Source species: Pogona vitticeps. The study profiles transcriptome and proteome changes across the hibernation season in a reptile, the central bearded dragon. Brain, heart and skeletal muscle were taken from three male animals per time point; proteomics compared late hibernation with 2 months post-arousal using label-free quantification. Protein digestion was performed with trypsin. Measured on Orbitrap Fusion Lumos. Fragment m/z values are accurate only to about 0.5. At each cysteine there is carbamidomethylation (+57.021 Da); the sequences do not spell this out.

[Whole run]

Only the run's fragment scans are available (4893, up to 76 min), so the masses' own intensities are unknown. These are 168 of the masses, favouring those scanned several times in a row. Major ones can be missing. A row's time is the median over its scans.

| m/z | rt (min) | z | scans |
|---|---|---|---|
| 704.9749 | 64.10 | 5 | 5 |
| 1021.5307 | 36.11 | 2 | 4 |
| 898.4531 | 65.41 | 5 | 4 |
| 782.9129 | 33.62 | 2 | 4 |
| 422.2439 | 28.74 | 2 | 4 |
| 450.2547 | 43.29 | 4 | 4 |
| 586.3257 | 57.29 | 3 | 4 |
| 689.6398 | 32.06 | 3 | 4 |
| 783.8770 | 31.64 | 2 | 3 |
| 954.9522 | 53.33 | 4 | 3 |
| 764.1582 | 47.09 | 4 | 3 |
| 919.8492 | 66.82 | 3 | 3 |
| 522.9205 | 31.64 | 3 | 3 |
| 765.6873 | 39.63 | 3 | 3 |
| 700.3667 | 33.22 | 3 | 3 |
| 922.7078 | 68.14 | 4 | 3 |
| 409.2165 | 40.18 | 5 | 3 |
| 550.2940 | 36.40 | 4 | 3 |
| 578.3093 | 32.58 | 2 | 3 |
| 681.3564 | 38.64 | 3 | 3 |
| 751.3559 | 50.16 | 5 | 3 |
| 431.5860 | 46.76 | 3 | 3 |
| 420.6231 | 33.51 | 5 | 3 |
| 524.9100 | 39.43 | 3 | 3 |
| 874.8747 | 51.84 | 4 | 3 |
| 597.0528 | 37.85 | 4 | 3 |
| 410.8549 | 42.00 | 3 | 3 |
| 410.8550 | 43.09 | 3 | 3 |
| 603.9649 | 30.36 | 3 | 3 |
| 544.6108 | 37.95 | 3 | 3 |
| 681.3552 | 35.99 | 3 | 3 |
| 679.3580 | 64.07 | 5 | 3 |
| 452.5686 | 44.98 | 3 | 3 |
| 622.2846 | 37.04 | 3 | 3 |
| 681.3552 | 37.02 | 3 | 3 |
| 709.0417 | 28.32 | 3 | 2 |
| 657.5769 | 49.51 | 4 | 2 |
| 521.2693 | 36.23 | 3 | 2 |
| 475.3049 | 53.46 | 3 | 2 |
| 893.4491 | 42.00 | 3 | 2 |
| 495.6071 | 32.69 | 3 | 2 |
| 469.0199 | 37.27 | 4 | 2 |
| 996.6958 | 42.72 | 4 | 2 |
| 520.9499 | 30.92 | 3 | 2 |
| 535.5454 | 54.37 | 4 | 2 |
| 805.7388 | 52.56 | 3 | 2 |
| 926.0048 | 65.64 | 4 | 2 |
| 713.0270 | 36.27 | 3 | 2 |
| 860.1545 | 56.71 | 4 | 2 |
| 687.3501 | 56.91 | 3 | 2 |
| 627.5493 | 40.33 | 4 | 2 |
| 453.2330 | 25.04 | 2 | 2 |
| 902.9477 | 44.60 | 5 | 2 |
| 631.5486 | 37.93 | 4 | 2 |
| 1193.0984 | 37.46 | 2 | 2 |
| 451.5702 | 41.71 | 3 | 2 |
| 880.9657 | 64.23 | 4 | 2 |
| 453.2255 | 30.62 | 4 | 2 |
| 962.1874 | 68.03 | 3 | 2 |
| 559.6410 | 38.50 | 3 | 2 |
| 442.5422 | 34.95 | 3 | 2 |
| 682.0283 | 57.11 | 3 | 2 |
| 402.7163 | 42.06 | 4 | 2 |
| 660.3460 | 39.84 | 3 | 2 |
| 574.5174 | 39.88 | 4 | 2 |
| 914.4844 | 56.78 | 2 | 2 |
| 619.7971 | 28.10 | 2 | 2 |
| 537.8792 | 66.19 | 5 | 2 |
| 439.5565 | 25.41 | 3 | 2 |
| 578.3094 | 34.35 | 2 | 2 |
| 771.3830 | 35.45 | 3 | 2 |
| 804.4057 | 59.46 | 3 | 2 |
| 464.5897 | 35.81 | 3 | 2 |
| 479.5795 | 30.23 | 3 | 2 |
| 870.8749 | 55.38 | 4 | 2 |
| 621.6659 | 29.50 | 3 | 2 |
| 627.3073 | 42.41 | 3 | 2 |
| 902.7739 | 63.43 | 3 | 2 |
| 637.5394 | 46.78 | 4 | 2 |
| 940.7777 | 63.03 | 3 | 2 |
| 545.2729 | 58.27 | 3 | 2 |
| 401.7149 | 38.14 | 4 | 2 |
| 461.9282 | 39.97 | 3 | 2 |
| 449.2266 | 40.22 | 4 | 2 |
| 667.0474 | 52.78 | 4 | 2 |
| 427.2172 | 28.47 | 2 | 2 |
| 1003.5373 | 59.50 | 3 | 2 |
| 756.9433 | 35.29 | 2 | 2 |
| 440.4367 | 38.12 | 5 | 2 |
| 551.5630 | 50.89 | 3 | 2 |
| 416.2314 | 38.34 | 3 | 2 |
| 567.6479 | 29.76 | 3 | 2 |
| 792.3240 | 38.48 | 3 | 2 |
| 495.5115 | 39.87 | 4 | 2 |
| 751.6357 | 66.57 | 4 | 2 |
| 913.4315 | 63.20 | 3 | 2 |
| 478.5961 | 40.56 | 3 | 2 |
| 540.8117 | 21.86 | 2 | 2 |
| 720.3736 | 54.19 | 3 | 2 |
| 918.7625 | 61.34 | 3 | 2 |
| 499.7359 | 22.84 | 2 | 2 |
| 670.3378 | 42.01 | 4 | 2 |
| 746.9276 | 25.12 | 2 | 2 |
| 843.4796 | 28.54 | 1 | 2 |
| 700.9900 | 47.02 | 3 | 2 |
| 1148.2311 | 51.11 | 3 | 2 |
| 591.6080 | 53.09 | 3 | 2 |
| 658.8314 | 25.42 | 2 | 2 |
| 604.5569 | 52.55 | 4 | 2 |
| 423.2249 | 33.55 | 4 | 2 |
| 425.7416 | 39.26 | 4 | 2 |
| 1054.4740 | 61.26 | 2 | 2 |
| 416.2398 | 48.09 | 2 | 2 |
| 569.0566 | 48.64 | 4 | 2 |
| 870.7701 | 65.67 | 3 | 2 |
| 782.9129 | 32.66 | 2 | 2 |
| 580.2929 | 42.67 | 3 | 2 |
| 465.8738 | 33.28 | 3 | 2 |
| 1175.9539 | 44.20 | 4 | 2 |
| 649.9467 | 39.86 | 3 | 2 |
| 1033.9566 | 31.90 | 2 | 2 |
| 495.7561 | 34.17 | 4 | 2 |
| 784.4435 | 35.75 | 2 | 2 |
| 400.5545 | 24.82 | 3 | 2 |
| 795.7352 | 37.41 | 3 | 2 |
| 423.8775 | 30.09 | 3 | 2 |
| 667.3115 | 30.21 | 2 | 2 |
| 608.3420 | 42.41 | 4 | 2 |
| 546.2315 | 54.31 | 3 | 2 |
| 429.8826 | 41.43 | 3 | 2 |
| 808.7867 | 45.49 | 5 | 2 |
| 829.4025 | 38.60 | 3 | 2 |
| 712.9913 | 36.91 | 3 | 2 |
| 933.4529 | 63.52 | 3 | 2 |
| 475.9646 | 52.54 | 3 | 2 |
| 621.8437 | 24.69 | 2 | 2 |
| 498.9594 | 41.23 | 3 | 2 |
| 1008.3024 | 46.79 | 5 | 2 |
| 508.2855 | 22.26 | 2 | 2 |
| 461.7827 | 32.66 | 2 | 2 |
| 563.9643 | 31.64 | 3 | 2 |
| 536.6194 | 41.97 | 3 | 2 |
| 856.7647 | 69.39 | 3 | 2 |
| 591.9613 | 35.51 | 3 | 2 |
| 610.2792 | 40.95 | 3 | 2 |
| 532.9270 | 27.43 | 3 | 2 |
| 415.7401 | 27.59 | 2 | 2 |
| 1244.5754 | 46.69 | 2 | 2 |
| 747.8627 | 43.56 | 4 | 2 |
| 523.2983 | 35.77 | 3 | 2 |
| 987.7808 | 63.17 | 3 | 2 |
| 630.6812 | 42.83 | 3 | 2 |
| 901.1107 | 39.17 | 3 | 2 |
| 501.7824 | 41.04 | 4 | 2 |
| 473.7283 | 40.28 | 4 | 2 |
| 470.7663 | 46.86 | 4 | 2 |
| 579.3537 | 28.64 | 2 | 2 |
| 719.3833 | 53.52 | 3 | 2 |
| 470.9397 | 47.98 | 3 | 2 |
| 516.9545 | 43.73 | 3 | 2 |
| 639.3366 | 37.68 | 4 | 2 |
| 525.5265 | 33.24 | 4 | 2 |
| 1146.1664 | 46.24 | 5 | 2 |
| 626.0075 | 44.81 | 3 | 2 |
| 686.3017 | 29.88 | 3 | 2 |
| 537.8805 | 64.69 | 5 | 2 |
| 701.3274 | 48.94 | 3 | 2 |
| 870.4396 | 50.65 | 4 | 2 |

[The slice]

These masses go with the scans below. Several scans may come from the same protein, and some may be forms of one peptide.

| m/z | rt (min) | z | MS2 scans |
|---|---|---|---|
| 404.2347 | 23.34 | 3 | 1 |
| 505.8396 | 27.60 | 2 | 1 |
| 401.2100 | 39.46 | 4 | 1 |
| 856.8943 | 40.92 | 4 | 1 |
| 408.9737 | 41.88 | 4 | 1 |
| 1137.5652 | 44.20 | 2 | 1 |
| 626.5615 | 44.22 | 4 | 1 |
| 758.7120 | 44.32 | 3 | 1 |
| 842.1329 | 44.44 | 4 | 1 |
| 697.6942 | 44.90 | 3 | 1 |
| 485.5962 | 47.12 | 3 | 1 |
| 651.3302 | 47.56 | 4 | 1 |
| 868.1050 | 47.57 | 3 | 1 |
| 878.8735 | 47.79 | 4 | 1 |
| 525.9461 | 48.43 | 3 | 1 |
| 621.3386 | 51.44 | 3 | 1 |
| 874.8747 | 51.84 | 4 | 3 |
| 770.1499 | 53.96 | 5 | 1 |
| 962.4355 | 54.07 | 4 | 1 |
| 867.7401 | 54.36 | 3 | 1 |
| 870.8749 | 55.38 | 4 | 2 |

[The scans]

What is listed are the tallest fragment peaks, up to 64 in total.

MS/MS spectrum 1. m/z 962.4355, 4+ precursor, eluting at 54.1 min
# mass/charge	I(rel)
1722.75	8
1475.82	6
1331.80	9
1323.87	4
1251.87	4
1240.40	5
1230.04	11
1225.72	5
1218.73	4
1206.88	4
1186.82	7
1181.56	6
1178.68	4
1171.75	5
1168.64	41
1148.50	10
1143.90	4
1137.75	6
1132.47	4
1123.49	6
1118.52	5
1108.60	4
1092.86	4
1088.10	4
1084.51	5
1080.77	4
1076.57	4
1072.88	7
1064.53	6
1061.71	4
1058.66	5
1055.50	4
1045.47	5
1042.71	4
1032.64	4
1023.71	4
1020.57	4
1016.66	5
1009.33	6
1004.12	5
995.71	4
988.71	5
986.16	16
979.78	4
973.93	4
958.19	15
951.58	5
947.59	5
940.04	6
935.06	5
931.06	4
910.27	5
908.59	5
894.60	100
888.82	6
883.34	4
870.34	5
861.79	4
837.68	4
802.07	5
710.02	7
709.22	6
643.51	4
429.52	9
Putative peptide: IPRQVGQDGCGYFEDRRPSANCDPYAVTEAMMR
Match probability: 90%
From: Glutamine synthetase (LOC110087437, A0A6J0UVP6)
Fragment matches: 894.60 b8, 1168.64 y10 or b11, 958.19 precursor-18(4+), 1722.75 b15, 940.04 b16(2+), 951.58 b9, 908.59 y8

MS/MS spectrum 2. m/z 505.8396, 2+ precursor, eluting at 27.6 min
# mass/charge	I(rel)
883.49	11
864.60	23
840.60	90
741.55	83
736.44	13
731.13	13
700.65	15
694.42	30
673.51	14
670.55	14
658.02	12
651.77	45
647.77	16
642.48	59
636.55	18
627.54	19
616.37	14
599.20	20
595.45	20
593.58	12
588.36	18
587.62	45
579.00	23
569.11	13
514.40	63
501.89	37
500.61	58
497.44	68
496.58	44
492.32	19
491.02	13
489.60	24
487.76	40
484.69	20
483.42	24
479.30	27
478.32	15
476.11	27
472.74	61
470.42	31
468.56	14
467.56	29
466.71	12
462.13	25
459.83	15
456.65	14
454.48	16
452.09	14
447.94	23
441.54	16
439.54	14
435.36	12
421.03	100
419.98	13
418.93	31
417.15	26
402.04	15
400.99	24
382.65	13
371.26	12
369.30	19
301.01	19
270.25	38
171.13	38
Putative peptide: AVVVKPAAKK
Match probability: 99%
From: Nucleolin (NCL, A0A6J0V1U9)
Fragment matches: 421.03 y8(2+), 840.60 y8, 741.55 y7, 514.40 y5, 642.48 y6, 496.58 precursor-18(2+), 270.25 b3, 171.13 b2, 470.42 y9(2+), 479.30 b5-18, 864.60 b9, 369.30 b4, 736.44 b8, 371.26 y7(2+)

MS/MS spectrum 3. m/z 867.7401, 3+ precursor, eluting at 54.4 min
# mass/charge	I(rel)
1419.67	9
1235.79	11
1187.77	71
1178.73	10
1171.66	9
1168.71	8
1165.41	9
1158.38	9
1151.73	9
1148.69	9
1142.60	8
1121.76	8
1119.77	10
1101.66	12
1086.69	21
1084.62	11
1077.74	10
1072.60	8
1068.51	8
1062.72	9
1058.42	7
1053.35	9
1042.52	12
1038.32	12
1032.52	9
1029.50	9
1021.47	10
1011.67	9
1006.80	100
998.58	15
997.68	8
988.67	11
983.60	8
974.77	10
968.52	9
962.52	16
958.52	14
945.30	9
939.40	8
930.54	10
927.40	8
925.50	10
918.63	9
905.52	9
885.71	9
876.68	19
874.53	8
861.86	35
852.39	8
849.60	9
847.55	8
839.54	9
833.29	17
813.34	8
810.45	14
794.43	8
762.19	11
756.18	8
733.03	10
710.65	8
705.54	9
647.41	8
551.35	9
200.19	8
Putative peptide: QVDSCPYSTVYLSPPSDTSWRR
Match probability: 90%
From: CREB-regulated transcription coactivator 1 isoform X1 (CRTC1, A0ABM5ELL4)
Fragment matches: 1006.80 y17(2+), 1187.77 y20(2+), 861.86 precursor-18(3+), 1086.69 y18(2+), 876.68 y15(2+), 833.29 b7-17 or y14(2+), 1101.66 y9, 1038.32 b9, 1178.73 y20-18(2+), 1021.47 b9-17, 1077.74 y18-18(2+), 733.03 y12(2+), 551.35 y9(2+), 705.54 y5, 200.19 a2, 997.68 y17-18(2+)

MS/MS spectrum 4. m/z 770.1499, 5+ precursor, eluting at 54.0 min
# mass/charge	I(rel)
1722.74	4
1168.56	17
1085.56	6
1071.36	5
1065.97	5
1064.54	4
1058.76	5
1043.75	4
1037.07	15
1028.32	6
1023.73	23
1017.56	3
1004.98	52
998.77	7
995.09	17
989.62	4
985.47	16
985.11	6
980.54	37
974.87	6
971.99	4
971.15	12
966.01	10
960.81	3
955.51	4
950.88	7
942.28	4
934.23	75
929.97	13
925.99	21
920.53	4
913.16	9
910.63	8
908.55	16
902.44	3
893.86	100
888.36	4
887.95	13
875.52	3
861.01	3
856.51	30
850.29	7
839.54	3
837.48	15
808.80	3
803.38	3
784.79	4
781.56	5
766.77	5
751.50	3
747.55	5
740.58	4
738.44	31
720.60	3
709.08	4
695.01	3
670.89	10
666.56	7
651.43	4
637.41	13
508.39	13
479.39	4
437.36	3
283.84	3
Putative peptide: IPRQVGQDGCGYFEDRRPSANCDPYAVTEAMMR
Match probability: 99%
From: Glutamine synthetase (LOC110087437, A0A6J0UVP6)
Fragment matches: 893.86 y22(3+) or b23(3+), 980.54 b25(3+), 738.44 y6, 1023.73 y26(3+), 1168.56 y10 or b11, 908.55 y8, 837.48 y7, 637.41 y5, 887.95 y22-18(3+) or b23-18(3+), 508.39 y4, 913.16 y23(3+), 666.56 b12(2+), 985.11 y17(2+), 651.43 b6, 1722.74 b15, 437.36 y3

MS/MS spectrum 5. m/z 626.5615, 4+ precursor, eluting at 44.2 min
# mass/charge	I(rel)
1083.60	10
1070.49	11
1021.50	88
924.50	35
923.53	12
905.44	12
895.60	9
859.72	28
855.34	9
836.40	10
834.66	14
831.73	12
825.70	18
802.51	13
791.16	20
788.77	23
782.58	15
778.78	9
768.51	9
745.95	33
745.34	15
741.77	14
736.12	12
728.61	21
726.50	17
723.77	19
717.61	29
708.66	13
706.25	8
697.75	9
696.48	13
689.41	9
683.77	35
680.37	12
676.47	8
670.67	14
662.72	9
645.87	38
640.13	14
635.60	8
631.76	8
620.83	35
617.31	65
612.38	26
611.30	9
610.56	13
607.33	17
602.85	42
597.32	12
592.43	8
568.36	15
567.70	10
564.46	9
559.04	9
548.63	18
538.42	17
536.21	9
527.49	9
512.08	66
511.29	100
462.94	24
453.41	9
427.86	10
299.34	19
Putative peptide: KVAPPNNDSFGNQLPPMHQQQR
Match probability: 99%
From: Far upstream element-binding protein 1 (FUBP1, A0A6J0TS63)
Fragment matches: 511.29 y8(2+), 1021.50 y8, 924.50 y7, 717.61 y12(2+), 299.34 b3, 607.33 b6, 834.66 y14(2+), 696.48 y5, 923.53 b9, 905.44 b9-18, 1070.49 b10, 836.40 b8, 564.46 b11(2+)

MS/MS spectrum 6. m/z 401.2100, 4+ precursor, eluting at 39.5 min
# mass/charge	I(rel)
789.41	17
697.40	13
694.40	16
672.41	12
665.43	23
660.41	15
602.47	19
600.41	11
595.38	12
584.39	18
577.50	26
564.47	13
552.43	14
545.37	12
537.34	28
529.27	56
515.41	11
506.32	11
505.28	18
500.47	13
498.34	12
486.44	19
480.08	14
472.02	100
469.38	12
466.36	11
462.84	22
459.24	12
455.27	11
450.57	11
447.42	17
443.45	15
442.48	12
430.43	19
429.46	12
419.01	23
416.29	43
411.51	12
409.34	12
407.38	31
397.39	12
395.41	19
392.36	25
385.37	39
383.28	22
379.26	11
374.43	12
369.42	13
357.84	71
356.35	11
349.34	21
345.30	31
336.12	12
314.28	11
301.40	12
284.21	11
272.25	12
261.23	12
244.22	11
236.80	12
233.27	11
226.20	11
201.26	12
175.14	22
Putative peptide: SRGDLMEVPQRASR
Match probability: 98%
From: Guided entry of tail-anchored proteins factor (CAMLG, A0A6J0TP99)
Fragment matches: 472.02 y8(2+), 357.84 y6(2+), 529.27 b5, 416.29 b4, 407.38 y7(2+), 537.34 y9(2+), 175.14 y1, 395.41 b7(2+), 789.41 b7, 660.41 b6, 226.20 b2-18, 284.21 b3-17, 244.22 b2 or y2-18

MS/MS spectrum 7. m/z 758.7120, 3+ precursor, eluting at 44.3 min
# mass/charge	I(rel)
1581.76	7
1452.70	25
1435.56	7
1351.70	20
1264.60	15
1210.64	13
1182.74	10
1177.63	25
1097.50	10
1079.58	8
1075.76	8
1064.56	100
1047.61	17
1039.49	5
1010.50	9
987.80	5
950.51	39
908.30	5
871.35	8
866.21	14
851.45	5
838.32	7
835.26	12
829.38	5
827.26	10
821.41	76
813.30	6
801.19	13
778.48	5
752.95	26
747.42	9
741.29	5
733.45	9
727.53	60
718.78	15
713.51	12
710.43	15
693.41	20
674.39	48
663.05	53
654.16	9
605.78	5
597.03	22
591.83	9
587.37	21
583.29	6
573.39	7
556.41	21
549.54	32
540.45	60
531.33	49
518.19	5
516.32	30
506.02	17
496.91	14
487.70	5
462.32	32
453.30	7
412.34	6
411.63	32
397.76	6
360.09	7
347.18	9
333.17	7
Putative peptide: RLTGQHETSSINEFSAGVANR
Match probability: 99%
From: Glutamine synthetase (LOC110087437, A0A6J0UVP6)
Fragment matches: 1064.56 y10, 821.41 y8, 540.45 b10-18(2+), 727.53 b13(2+), 663.05 b12(2+), 674.39 y7, 950.51 y9, 411.63 b7(2+) or y8(2+), 462.32 b8(2+), 549.54 b10(2+), 516.32 y5, 752.95 precursor-18(3+), 1177.63 y11, 1452.70 y14, 597.03 b11-18(2+), 587.37 y6, 556.41 b5, 693.41 b6, 1351.70 y13, 506.02 b9(2+), 1264.60 y12, 801.19 b14(2+), 1210.64 b11, 1097.50 b10, 347.18 b6(2+), 1010.50 b9, 1079.58 b10-18, 360.09 y3, 1581.76 y15, 605.78 b11(2+)

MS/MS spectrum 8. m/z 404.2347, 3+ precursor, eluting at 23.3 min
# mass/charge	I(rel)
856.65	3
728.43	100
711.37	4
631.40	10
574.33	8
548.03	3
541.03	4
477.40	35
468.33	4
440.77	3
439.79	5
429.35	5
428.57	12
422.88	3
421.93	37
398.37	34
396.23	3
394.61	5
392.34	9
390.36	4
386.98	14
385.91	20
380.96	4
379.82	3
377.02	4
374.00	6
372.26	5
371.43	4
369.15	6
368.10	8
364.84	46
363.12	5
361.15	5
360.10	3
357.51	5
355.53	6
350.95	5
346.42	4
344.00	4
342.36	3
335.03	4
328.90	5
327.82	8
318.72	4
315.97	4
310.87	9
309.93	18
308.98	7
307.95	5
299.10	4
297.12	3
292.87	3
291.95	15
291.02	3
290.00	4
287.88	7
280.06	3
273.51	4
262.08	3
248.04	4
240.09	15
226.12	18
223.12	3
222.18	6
Putative peptide: EKPKPGPSKSR
Match probability: 99%
From: UBX domain-containing protein 6 isoform X1 (UBXN6, A0ABM5EM55)
Fragment matches: 728.43 y7, 364.84 y7(2+), 477.40 y4 or y9(2+), 398.37 precursor-18(3+), 428.57 y8(2+), 631.40 y6, 574.33 y5, 372.26 y3-18, 390.36 y3

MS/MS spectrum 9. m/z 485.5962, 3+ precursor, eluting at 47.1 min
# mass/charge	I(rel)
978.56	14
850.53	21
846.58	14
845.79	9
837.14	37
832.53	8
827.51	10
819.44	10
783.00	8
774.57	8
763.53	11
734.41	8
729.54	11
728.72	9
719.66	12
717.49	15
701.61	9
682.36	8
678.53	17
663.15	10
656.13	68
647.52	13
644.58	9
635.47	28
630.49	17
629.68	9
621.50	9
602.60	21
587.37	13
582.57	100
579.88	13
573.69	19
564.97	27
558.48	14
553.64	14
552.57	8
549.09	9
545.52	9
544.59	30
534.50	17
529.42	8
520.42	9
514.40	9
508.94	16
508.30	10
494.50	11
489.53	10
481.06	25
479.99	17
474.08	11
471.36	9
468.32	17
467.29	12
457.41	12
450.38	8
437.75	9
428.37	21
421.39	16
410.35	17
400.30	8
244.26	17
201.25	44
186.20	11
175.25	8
Putative peptide: GSFGQQSKTLFVR
Match probability: 99%
From: Nucleolin (NCL, A0A6J0V1U9)
Fragment matches: 582.57 y10(2+), 656.13 y11(2+), 635.47 y5, 850.53 y7, 534.50 y4, 479.99 precursor-18(3+), 421.39 y3, 978.56 y8, 763.53 y6, 175.25 y1

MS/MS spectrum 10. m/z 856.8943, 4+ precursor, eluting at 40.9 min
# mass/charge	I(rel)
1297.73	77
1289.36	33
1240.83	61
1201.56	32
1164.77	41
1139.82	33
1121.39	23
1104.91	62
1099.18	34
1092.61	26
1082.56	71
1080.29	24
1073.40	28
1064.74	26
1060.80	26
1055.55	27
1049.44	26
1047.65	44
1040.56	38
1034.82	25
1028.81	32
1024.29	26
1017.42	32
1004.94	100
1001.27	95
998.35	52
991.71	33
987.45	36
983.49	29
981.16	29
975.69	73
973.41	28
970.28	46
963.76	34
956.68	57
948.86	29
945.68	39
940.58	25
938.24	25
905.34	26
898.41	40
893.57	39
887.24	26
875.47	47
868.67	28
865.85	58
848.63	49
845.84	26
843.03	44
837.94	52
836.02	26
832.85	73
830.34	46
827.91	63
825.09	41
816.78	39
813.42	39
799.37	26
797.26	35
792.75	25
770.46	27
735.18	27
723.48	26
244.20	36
Putative peptide: IGNESGSSVNSNDYSYGGQKRPLEDGDQPEPK
Match probability: 90%
From: Far upstream element-binding protein 1 (FUBP1, A0A6J0TS63)
Fragment matches: 1001.27 y18(2+), 1297.73 y23(2+), 975.69 y27(3+), 1082.56 y19(2+), 1240.83 y22(2+), 956.68 y26(3+), 837.94 b16(2+), 1047.65 y29(3+), 244.20 y2, 770.46 y7

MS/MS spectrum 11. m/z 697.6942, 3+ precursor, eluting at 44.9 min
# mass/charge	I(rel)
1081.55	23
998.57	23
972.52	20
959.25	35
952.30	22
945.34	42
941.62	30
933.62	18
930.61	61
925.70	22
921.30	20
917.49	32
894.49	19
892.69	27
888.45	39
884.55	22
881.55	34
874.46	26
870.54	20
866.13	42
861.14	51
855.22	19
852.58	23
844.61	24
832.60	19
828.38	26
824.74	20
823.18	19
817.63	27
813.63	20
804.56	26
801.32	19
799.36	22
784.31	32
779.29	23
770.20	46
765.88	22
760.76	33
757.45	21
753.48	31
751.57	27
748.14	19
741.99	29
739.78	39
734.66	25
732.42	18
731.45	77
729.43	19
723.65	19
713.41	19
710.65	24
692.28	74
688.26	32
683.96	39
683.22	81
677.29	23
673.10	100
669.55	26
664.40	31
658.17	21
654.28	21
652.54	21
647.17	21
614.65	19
Putative peptide: TIRLEFSTQGGPNRSSNAR
Match probability: 90%
From: Nucleolin (NCL, A0A6J0V1U9)
Fragment matches: 861.14 y16(2+), 739.78 y14(2+), 959.25 b18(2+), 804.56 y15(2+) or y7, 823.18 b15(2+)

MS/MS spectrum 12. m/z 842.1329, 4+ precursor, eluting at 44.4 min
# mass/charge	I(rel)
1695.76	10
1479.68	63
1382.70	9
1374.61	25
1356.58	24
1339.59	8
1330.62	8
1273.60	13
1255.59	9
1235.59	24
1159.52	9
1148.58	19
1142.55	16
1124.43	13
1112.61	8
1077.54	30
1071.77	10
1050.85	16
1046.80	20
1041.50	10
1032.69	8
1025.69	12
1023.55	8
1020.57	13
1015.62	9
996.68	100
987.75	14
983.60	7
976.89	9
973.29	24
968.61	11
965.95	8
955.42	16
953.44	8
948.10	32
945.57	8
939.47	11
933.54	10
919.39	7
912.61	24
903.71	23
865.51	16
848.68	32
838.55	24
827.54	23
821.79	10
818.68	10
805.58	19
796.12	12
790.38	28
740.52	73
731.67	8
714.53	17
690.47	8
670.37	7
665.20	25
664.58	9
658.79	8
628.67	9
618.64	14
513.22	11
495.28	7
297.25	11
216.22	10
Putative peptide: TNSDSALHQSTMTPAQSEPFSAGSQDMQQKR
Match probability: 99%
From: CREB-regulated transcription coactivator 1 isoform X1 (CRTC1, A0ABM5ELL4)
Fragment matches: 996.68 y18(2+), 740.52 y13(2+), 1479.68 y13, 848.68 y15(2+), 948.10 y17(2+), 1077.54 y9, 1374.61 b13, 1356.58 b13-18, 912.61 y16(2+), 1235.59 y11, 1148.58 y10, 1050.85 y29(3+), 1142.55 b11, 1273.60 b12, 1124.43 b11-18, 1020.57 y8, 216.22 b2 or y3(2+), 1041.50 b10, 1695.76 y15, 933.54 y7, 1255.59 b12-18, 1382.70 y12, 1339.59 y24(2+), 1112.61 y20(2+), 690.47 y5, 1023.55 b10-18, 658.79 y18-18(3+)

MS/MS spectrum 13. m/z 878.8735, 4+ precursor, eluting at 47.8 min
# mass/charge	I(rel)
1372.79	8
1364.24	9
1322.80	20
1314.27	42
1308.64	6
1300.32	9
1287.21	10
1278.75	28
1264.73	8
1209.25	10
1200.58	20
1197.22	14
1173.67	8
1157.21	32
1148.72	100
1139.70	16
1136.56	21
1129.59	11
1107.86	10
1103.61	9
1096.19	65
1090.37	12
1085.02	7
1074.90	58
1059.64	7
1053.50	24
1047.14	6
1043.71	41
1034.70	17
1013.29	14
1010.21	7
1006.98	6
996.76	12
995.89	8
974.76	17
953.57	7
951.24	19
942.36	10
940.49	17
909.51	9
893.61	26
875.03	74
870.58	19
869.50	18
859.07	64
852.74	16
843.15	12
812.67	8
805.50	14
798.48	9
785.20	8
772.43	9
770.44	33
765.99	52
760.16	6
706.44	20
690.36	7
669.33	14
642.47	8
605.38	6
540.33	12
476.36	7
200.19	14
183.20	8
Putative peptide: QVGQDGCGYFEDRRPSANCDPYAVTEAM[+15.9949]M[+15.9949]R
Match probability: 90%
From: Glutamine synthetase (LOC110087437, A0A6J0UVP6)
Fragment matches: 1096.19 y28(3+), 770.44 y6, 1157.21 b20(2+), 1136.56 y19(2+), 1200.58 y10, 1322.80 b23(2+), 869.50 y7, 940.49 y8, 200.19 a2, 669.33 y5, 540.33 y4, 1287.21 b22(2+), 1103.61 y9, 995.89 y25(3+), 953.57 b17-18(2+)

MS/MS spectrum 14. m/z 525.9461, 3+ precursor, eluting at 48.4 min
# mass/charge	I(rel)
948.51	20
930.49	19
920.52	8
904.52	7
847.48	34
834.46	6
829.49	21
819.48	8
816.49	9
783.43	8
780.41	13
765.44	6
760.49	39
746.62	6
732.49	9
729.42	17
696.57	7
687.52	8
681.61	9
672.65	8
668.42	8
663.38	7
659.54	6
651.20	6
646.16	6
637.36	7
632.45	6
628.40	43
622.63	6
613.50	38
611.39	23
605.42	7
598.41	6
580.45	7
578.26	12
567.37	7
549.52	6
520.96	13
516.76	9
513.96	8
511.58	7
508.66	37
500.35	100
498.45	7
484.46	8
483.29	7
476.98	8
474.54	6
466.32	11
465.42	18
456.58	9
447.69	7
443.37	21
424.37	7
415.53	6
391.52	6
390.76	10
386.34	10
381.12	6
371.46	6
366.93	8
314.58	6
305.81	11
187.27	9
Putative peptide: TIRLEFSTQGGPNR
Match probability: 99%
From: Nucleolin (NCL, A0A6J0V1U9)
Fragment matches: 500.35 y5, 628.40 y6, 760.49 b6, 613.50 b5, 847.48 b7, 611.39 y6-17, 829.49 b7-18, 443.37 y4, 948.51 b8, 729.42 y7, 386.34 y3, 732.49 a6, 816.49 y8, 681.61 y12(2+), 187.27 a2, 484.46 b4, 424.37 b7(2+), 483.29 y5-17, 567.37 b10(2+), 371.46 b3

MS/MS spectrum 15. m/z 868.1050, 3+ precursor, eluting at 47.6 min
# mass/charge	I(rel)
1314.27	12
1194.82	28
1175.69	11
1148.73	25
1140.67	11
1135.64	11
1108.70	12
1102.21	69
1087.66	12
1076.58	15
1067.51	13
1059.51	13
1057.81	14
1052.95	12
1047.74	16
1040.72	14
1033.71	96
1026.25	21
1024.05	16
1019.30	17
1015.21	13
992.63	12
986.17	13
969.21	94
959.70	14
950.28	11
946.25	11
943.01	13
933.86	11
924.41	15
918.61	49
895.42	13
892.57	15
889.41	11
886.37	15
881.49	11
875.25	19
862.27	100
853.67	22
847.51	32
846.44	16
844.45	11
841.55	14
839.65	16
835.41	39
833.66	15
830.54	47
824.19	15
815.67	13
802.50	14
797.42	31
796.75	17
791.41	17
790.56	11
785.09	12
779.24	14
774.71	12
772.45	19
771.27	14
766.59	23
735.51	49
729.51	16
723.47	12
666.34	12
Putative peptide: LTGQHETSSINEFSAGVANRGASIR
Match probability: 90%
From: Glutamine synthetase (LOC110087437, A0A6J0UVP6)
Fragment matches: 862.27 precursor-18(3+), 1033.71 y20(2+), 969.21 y19(2+), 1102.21 y21(2+), 735.51 y21(3+), 918.61 y18(2+), 830.54 b16(2+) or y24(3+), 1194.82 y23(2+), 875.25 y17(2+), 924.41 b9-17, 666.34 b6, 844.45 y8

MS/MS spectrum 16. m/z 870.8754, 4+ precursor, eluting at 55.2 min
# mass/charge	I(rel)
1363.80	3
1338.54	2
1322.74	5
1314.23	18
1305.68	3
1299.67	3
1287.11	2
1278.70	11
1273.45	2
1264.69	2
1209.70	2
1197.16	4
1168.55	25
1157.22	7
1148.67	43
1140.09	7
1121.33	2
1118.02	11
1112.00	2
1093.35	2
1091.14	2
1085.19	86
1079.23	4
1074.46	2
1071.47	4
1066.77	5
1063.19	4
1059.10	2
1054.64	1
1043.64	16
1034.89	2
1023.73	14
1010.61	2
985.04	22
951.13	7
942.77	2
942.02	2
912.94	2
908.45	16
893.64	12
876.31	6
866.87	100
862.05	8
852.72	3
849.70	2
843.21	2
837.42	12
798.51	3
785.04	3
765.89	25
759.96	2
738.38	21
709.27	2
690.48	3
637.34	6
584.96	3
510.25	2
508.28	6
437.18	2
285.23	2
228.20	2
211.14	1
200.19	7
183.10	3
Relative to scan 13, this peptide measures about 31.99 Da lighter. Shared peaks include that scan's b20(2+) and b23(2+). Shifted by that mass: scan 13's y4 to 508.28, y5 to 637.34, y6 to 738.38, y7 to 837.42, y8 to 908.45.
Putative peptide: QVGQDGCGYFEDRRPSANCDPYAVTEAMMR
Match probability: 99%
From: Glutamine synthetase (LOC110087437, A0A6J0UVP6)
Fragment matches: 1085.19 y28(3+), 765.89 b20-18(3+), 1168.55 y10, 985.04 y17(2+), 738.38 y6, 908.45 y8, 1023.73 y26(3+), 837.42 y7, 200.19 a2, 1157.22 b20(2+), 637.34 y5, 508.28 y4, 1322.74 b23(2+), 1071.47 y9, 1063.19 y18(2+), 584.96 y10(2+), 510.25 b5-18, 228.20 b2, 1010.61 b18-18(2+), 285.23 b3, 437.18 y3

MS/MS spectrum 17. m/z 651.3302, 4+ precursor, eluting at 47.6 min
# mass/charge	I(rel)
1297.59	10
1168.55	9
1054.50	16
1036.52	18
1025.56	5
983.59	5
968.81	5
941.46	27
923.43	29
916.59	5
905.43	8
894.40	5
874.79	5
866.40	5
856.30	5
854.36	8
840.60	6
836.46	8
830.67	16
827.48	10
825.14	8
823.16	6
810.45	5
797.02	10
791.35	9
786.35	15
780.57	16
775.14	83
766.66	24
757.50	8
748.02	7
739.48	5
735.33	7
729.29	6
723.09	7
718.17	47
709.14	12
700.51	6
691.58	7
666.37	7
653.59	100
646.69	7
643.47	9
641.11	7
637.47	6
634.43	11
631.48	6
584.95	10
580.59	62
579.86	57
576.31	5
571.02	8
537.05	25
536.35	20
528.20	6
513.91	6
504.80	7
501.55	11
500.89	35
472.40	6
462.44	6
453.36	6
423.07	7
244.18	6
Putative peptide: LTGQHETSSINEFSAGVANRGASIR
Match probability: 99%
From: Glutamine synthetase (LOC110087437, A0A6J0UVP6)
Fragment matches: 653.59 y13(2+), 775.14 y15(2+), 579.86 y12(2+), 718.17 y14(2+), 500.89 y10(2+), 923.43 b9-18, 941.46 b9, 536.35 y11(2+), 1036.52 b10-18, 1054.50 b10, 830.67 b16(2+) or y24(3+), 827.48 y8-17, 584.95 b11(2+), 797.02 y23(3+), 1297.59 b12, 1168.55 b11, 854.36 b8, 836.46 b8-18, 571.02 y12-18(2+), 757.50 b14-18(2+), 723.09 b13(2+), 666.37 b6, 472.40 y9(2+), 244.18 a3, 983.59 y10-17

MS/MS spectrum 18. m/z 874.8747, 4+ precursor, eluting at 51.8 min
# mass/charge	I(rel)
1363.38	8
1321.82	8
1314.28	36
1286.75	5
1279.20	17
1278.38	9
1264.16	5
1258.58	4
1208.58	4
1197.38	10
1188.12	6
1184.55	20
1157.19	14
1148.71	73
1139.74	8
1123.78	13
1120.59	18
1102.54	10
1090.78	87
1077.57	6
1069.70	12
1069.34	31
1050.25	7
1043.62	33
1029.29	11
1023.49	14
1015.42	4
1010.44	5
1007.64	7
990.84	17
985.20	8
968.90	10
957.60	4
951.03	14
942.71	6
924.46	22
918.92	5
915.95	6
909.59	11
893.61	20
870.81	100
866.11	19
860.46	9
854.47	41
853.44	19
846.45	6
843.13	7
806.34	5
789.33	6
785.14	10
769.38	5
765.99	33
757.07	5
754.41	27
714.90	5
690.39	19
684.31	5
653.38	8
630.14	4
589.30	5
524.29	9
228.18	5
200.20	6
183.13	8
Against scan 13, this peptide measures about 16.00 Da lighter. Shared peaks include that scan's b20(2+). Shifted by that mass: scan 13's y4 to 524.29, y5 to 653.38, y6 to 754.41, y7 to 853.44, y8 to 924.46.
Putative peptide: QVGQDGCGYFEDRRPSANCDPYAVTEAM[+15.9949]MR
Match probability: 50%
Next best: QVGQDGCGYFEDRRPSANCDPYAVTEAMM[+15.9949]R (confidence 40%)
The peaks do not settle the modification site.
From: Glutamine synthetase (LOC110087437, A0A6J0UVP6)
Fragment matches under the best match: 870.81 precursor-18(4+), 1090.78 y28(3+) or b19-18(2+), 754.41 y6, 924.46 y8, 1184.55 y10, 853.44 y7, 990.84 y25(3+), 1157.19 b20(2+), 1123.78 y29(3+), 524.29 y4, 1363.38 b24-18(2+), 653.38 y5, 200.20 a2, 228.18 b2, 1010.44 b18-18(2+), 757.07 b13(2+)

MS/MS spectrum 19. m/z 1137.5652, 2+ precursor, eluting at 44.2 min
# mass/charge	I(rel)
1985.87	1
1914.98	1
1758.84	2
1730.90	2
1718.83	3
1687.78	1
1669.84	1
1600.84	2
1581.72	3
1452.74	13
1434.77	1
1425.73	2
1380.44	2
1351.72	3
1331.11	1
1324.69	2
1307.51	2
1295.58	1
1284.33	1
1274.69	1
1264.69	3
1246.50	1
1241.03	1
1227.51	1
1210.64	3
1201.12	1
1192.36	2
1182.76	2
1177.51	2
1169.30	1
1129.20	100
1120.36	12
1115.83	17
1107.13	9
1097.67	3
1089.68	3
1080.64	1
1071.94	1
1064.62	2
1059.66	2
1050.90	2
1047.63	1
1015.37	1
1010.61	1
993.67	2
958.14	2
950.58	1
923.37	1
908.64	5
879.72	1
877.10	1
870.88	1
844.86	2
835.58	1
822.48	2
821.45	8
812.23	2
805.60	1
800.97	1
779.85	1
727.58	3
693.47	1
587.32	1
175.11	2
The same neutral mass as scan 7, in a different charge state and at about the same time. Recurring here: that scan's b11, y6, y8, y10, y12, y13, y14 and y15.
Putative peptide: RLTGQHETSSINEFSAGVANR
Match probability: 99%
From: Glutamine synthetase (LOC110087437, A0A6J0UVP6)
Fragment matches: 1452.74 y14, 821.45 y8, 908.64 b17(2+), 1097.67 b10, 1351.72 y13, 1718.83 y16, 1581.72 y15, 1210.64 b11, 1264.69 y12, 1064.62 y10, 1758.84 b16, 958.14 b18(2+), 822.48 b7, 1182.76 a11, 1324.69 b12, 1600.84 b14, 175.11 y1, 1687.78 b15, 1914.98 b18, 587.32 y6, 1669.84 b15-18

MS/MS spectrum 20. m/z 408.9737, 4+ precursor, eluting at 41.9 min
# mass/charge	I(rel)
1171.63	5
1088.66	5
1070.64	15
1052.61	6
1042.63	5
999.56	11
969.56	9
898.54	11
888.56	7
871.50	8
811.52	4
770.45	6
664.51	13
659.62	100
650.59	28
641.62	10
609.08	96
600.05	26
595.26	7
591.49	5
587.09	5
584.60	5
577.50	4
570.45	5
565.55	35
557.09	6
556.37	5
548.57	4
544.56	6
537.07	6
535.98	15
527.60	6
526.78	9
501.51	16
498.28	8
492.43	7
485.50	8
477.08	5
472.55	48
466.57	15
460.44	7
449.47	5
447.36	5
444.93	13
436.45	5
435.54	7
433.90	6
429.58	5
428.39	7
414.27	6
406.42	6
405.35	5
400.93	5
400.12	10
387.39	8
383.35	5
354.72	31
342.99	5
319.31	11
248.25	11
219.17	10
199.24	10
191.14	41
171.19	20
Putative peptide: SMPTSGAIDRVAKATK
Match probability: 99%
From: Phosphoglucomutase-1 isoform X2 (PGM1, A0A6J0URR4)
Fragment matches: 659.62 y13(2+), 609.08 y12(2+), 472.55 y14(3+), 191.14 a2, 565.55 y11(2+), 650.59 y13-18(2+), 600.05 y12-18(2+), 501.51 y9(2+), 466.57 y14-18(3+), 444.93 y8(2+), 319.31 y3, 248.25 y2, 999.56 b10-17, 219.17 b2, 871.50 y8-17, 387.39 y7(2+), 888.56 y8, 447.36 y4

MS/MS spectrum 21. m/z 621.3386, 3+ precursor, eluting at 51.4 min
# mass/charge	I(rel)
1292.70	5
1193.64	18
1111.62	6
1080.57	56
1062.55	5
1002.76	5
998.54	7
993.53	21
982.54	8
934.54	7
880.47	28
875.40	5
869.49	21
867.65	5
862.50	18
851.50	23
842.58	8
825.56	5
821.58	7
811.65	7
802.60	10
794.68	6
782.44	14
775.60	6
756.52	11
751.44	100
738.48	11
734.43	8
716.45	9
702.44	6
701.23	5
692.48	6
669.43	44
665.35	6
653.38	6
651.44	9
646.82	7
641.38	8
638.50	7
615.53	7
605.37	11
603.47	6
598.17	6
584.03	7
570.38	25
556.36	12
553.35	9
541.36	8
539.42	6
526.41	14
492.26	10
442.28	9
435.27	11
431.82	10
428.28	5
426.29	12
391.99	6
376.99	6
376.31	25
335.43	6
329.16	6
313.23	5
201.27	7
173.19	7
Putative peptide: [+42.0106]-AKAEQVLSLEPQHELK
Match probability: 99%
From: Vesicle-associated membrane protein-associated protein B/C (VAPB, A0ABM5G5I6)
Fragment matches: 751.44 y6, 1080.57 y9, 880.47 y7, 376.31 y6(2+), 570.38 b5, 851.50 b8-18, 869.49 b8, 993.53 y8, 1193.64 y10, 862.50 y7-18, 782.44 b7, 526.41 y4, 556.36 b10(2+), 435.27 b8(2+), 492.26 b9(2+) or b13(3+), 431.82 y11(3+) or y7-18(2+), 442.28 b4, 651.44 b6-18, 553.35 b5-17, 734.43 y6-17, 641.38 a6, 982.54 b9, 646.82 y11(2+), 775.60 y13(2+), 1111.62 b10, 1062.55 y9-18, 313.23 b3, 1292.70 y11

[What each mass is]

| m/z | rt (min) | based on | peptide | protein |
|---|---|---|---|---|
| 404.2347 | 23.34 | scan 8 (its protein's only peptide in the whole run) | EKPKPGPSKSR | UBXN6 (rests on one peptide) |
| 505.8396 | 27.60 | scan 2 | AVVVKPAAKK | NCL |
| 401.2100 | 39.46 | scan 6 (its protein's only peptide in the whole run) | SRGDLMEVPQRASR | CAMLG (rests on one peptide) |
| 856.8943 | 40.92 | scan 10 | IGNESGSSVNSNDYSYGGQKRPLEDGDQPEPK | FUBP1 |
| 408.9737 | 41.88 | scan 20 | SMPTSGAIDRVAKATK | PGM1 |
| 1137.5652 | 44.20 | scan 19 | RLTGQHETSSINEFSAGVANR | Glutamine synthetase (A0A6J0UVP6) |
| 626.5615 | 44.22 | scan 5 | KVAPPNNDSFGNQLPPMHQQQR | FUBP1 |
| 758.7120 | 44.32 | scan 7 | RLTGQHETSSINEFSAGVANR | Glutamine synthetase (A0A6J0UVP6) |
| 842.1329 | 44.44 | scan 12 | TNSDSALHQSTMTPAQSEPFSAGSQDMQQKR | CRTC1 |
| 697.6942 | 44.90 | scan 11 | TIRLEFSTQGGPNRSSNAR | NCL |
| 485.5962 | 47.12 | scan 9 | GSFGQQSKTLFVR | NCL |
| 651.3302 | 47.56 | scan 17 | LTGQHETSSINEFSAGVANRGASIR | Glutamine synthetase (A0A6J0UVP6) |
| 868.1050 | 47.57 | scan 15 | LTGQHETSSINEFSAGVANRGASIR | Glutamine synthetase (A0A6J0UVP6) |
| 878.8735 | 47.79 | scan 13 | QVGQDGCGYFEDRRPSANCDPYAVTEAM[+15.9949]M[+15.9949]R | Glutamine synthetase (A0A6J0UVP6) |
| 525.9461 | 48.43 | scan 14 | TIRLEFSTQGGPNR | NCL |
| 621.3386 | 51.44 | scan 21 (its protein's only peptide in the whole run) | [+42.0106]-AKAEQVLSLEPQHELK | VAPB (rests on one peptide) |
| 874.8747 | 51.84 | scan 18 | QVGQDGCGYFEDRRPSANCDPYAVTEAM[+15.9949]MR (site uncertain) | Glutamine synthetase (A0A6J0UVP6) |
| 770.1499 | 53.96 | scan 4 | IPRQVGQDGCGYFEDRRPSANCDPYAVTEAMMR | Glutamine synthetase (A0A6J0UVP6) |
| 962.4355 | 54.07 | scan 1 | IPRQVGQDGCGYFEDRRPSANCDPYAVTEAMMR | Glutamine synthetase (A0A6J0UVP6) |
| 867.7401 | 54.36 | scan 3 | QVDSCPYSTVYLSPPSDTSWRR | CRTC1 |
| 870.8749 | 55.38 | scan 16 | QVGQDGCGYFEDRRPSANCDPYAVTEAMMR | Glutamine synthetase (A0A6J0UVP6) |

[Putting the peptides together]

- Scans 1, 4, 7, 13, 15, 16, 17, 18 and 19: 4 peptides of Glutamine synthetase (LOC110087437, A0A6J0UVP6). These scans cover residues 299-357 of its 384 residues.
- Scans 2, 9, 11 and 14: 4 peptides of Nucleolin (NCL, A0A6J0V1U9). These scans cover residues 203-212 and 530-561 of its 695 residues.
- Scans 3 and 12: 2 peptides of CREB-regulated transcription coactivator 1 isoform X1 (CRTC1, A0ABM5ELL4). These scans cover residues 128-180 of its 617 residues.
- Scans 5 and 10: 2 peptides of Far upstream element-binding protein 1 (FUBP1, A0A6J0TS63). These scans cover residues 43-96 of its 661 residues.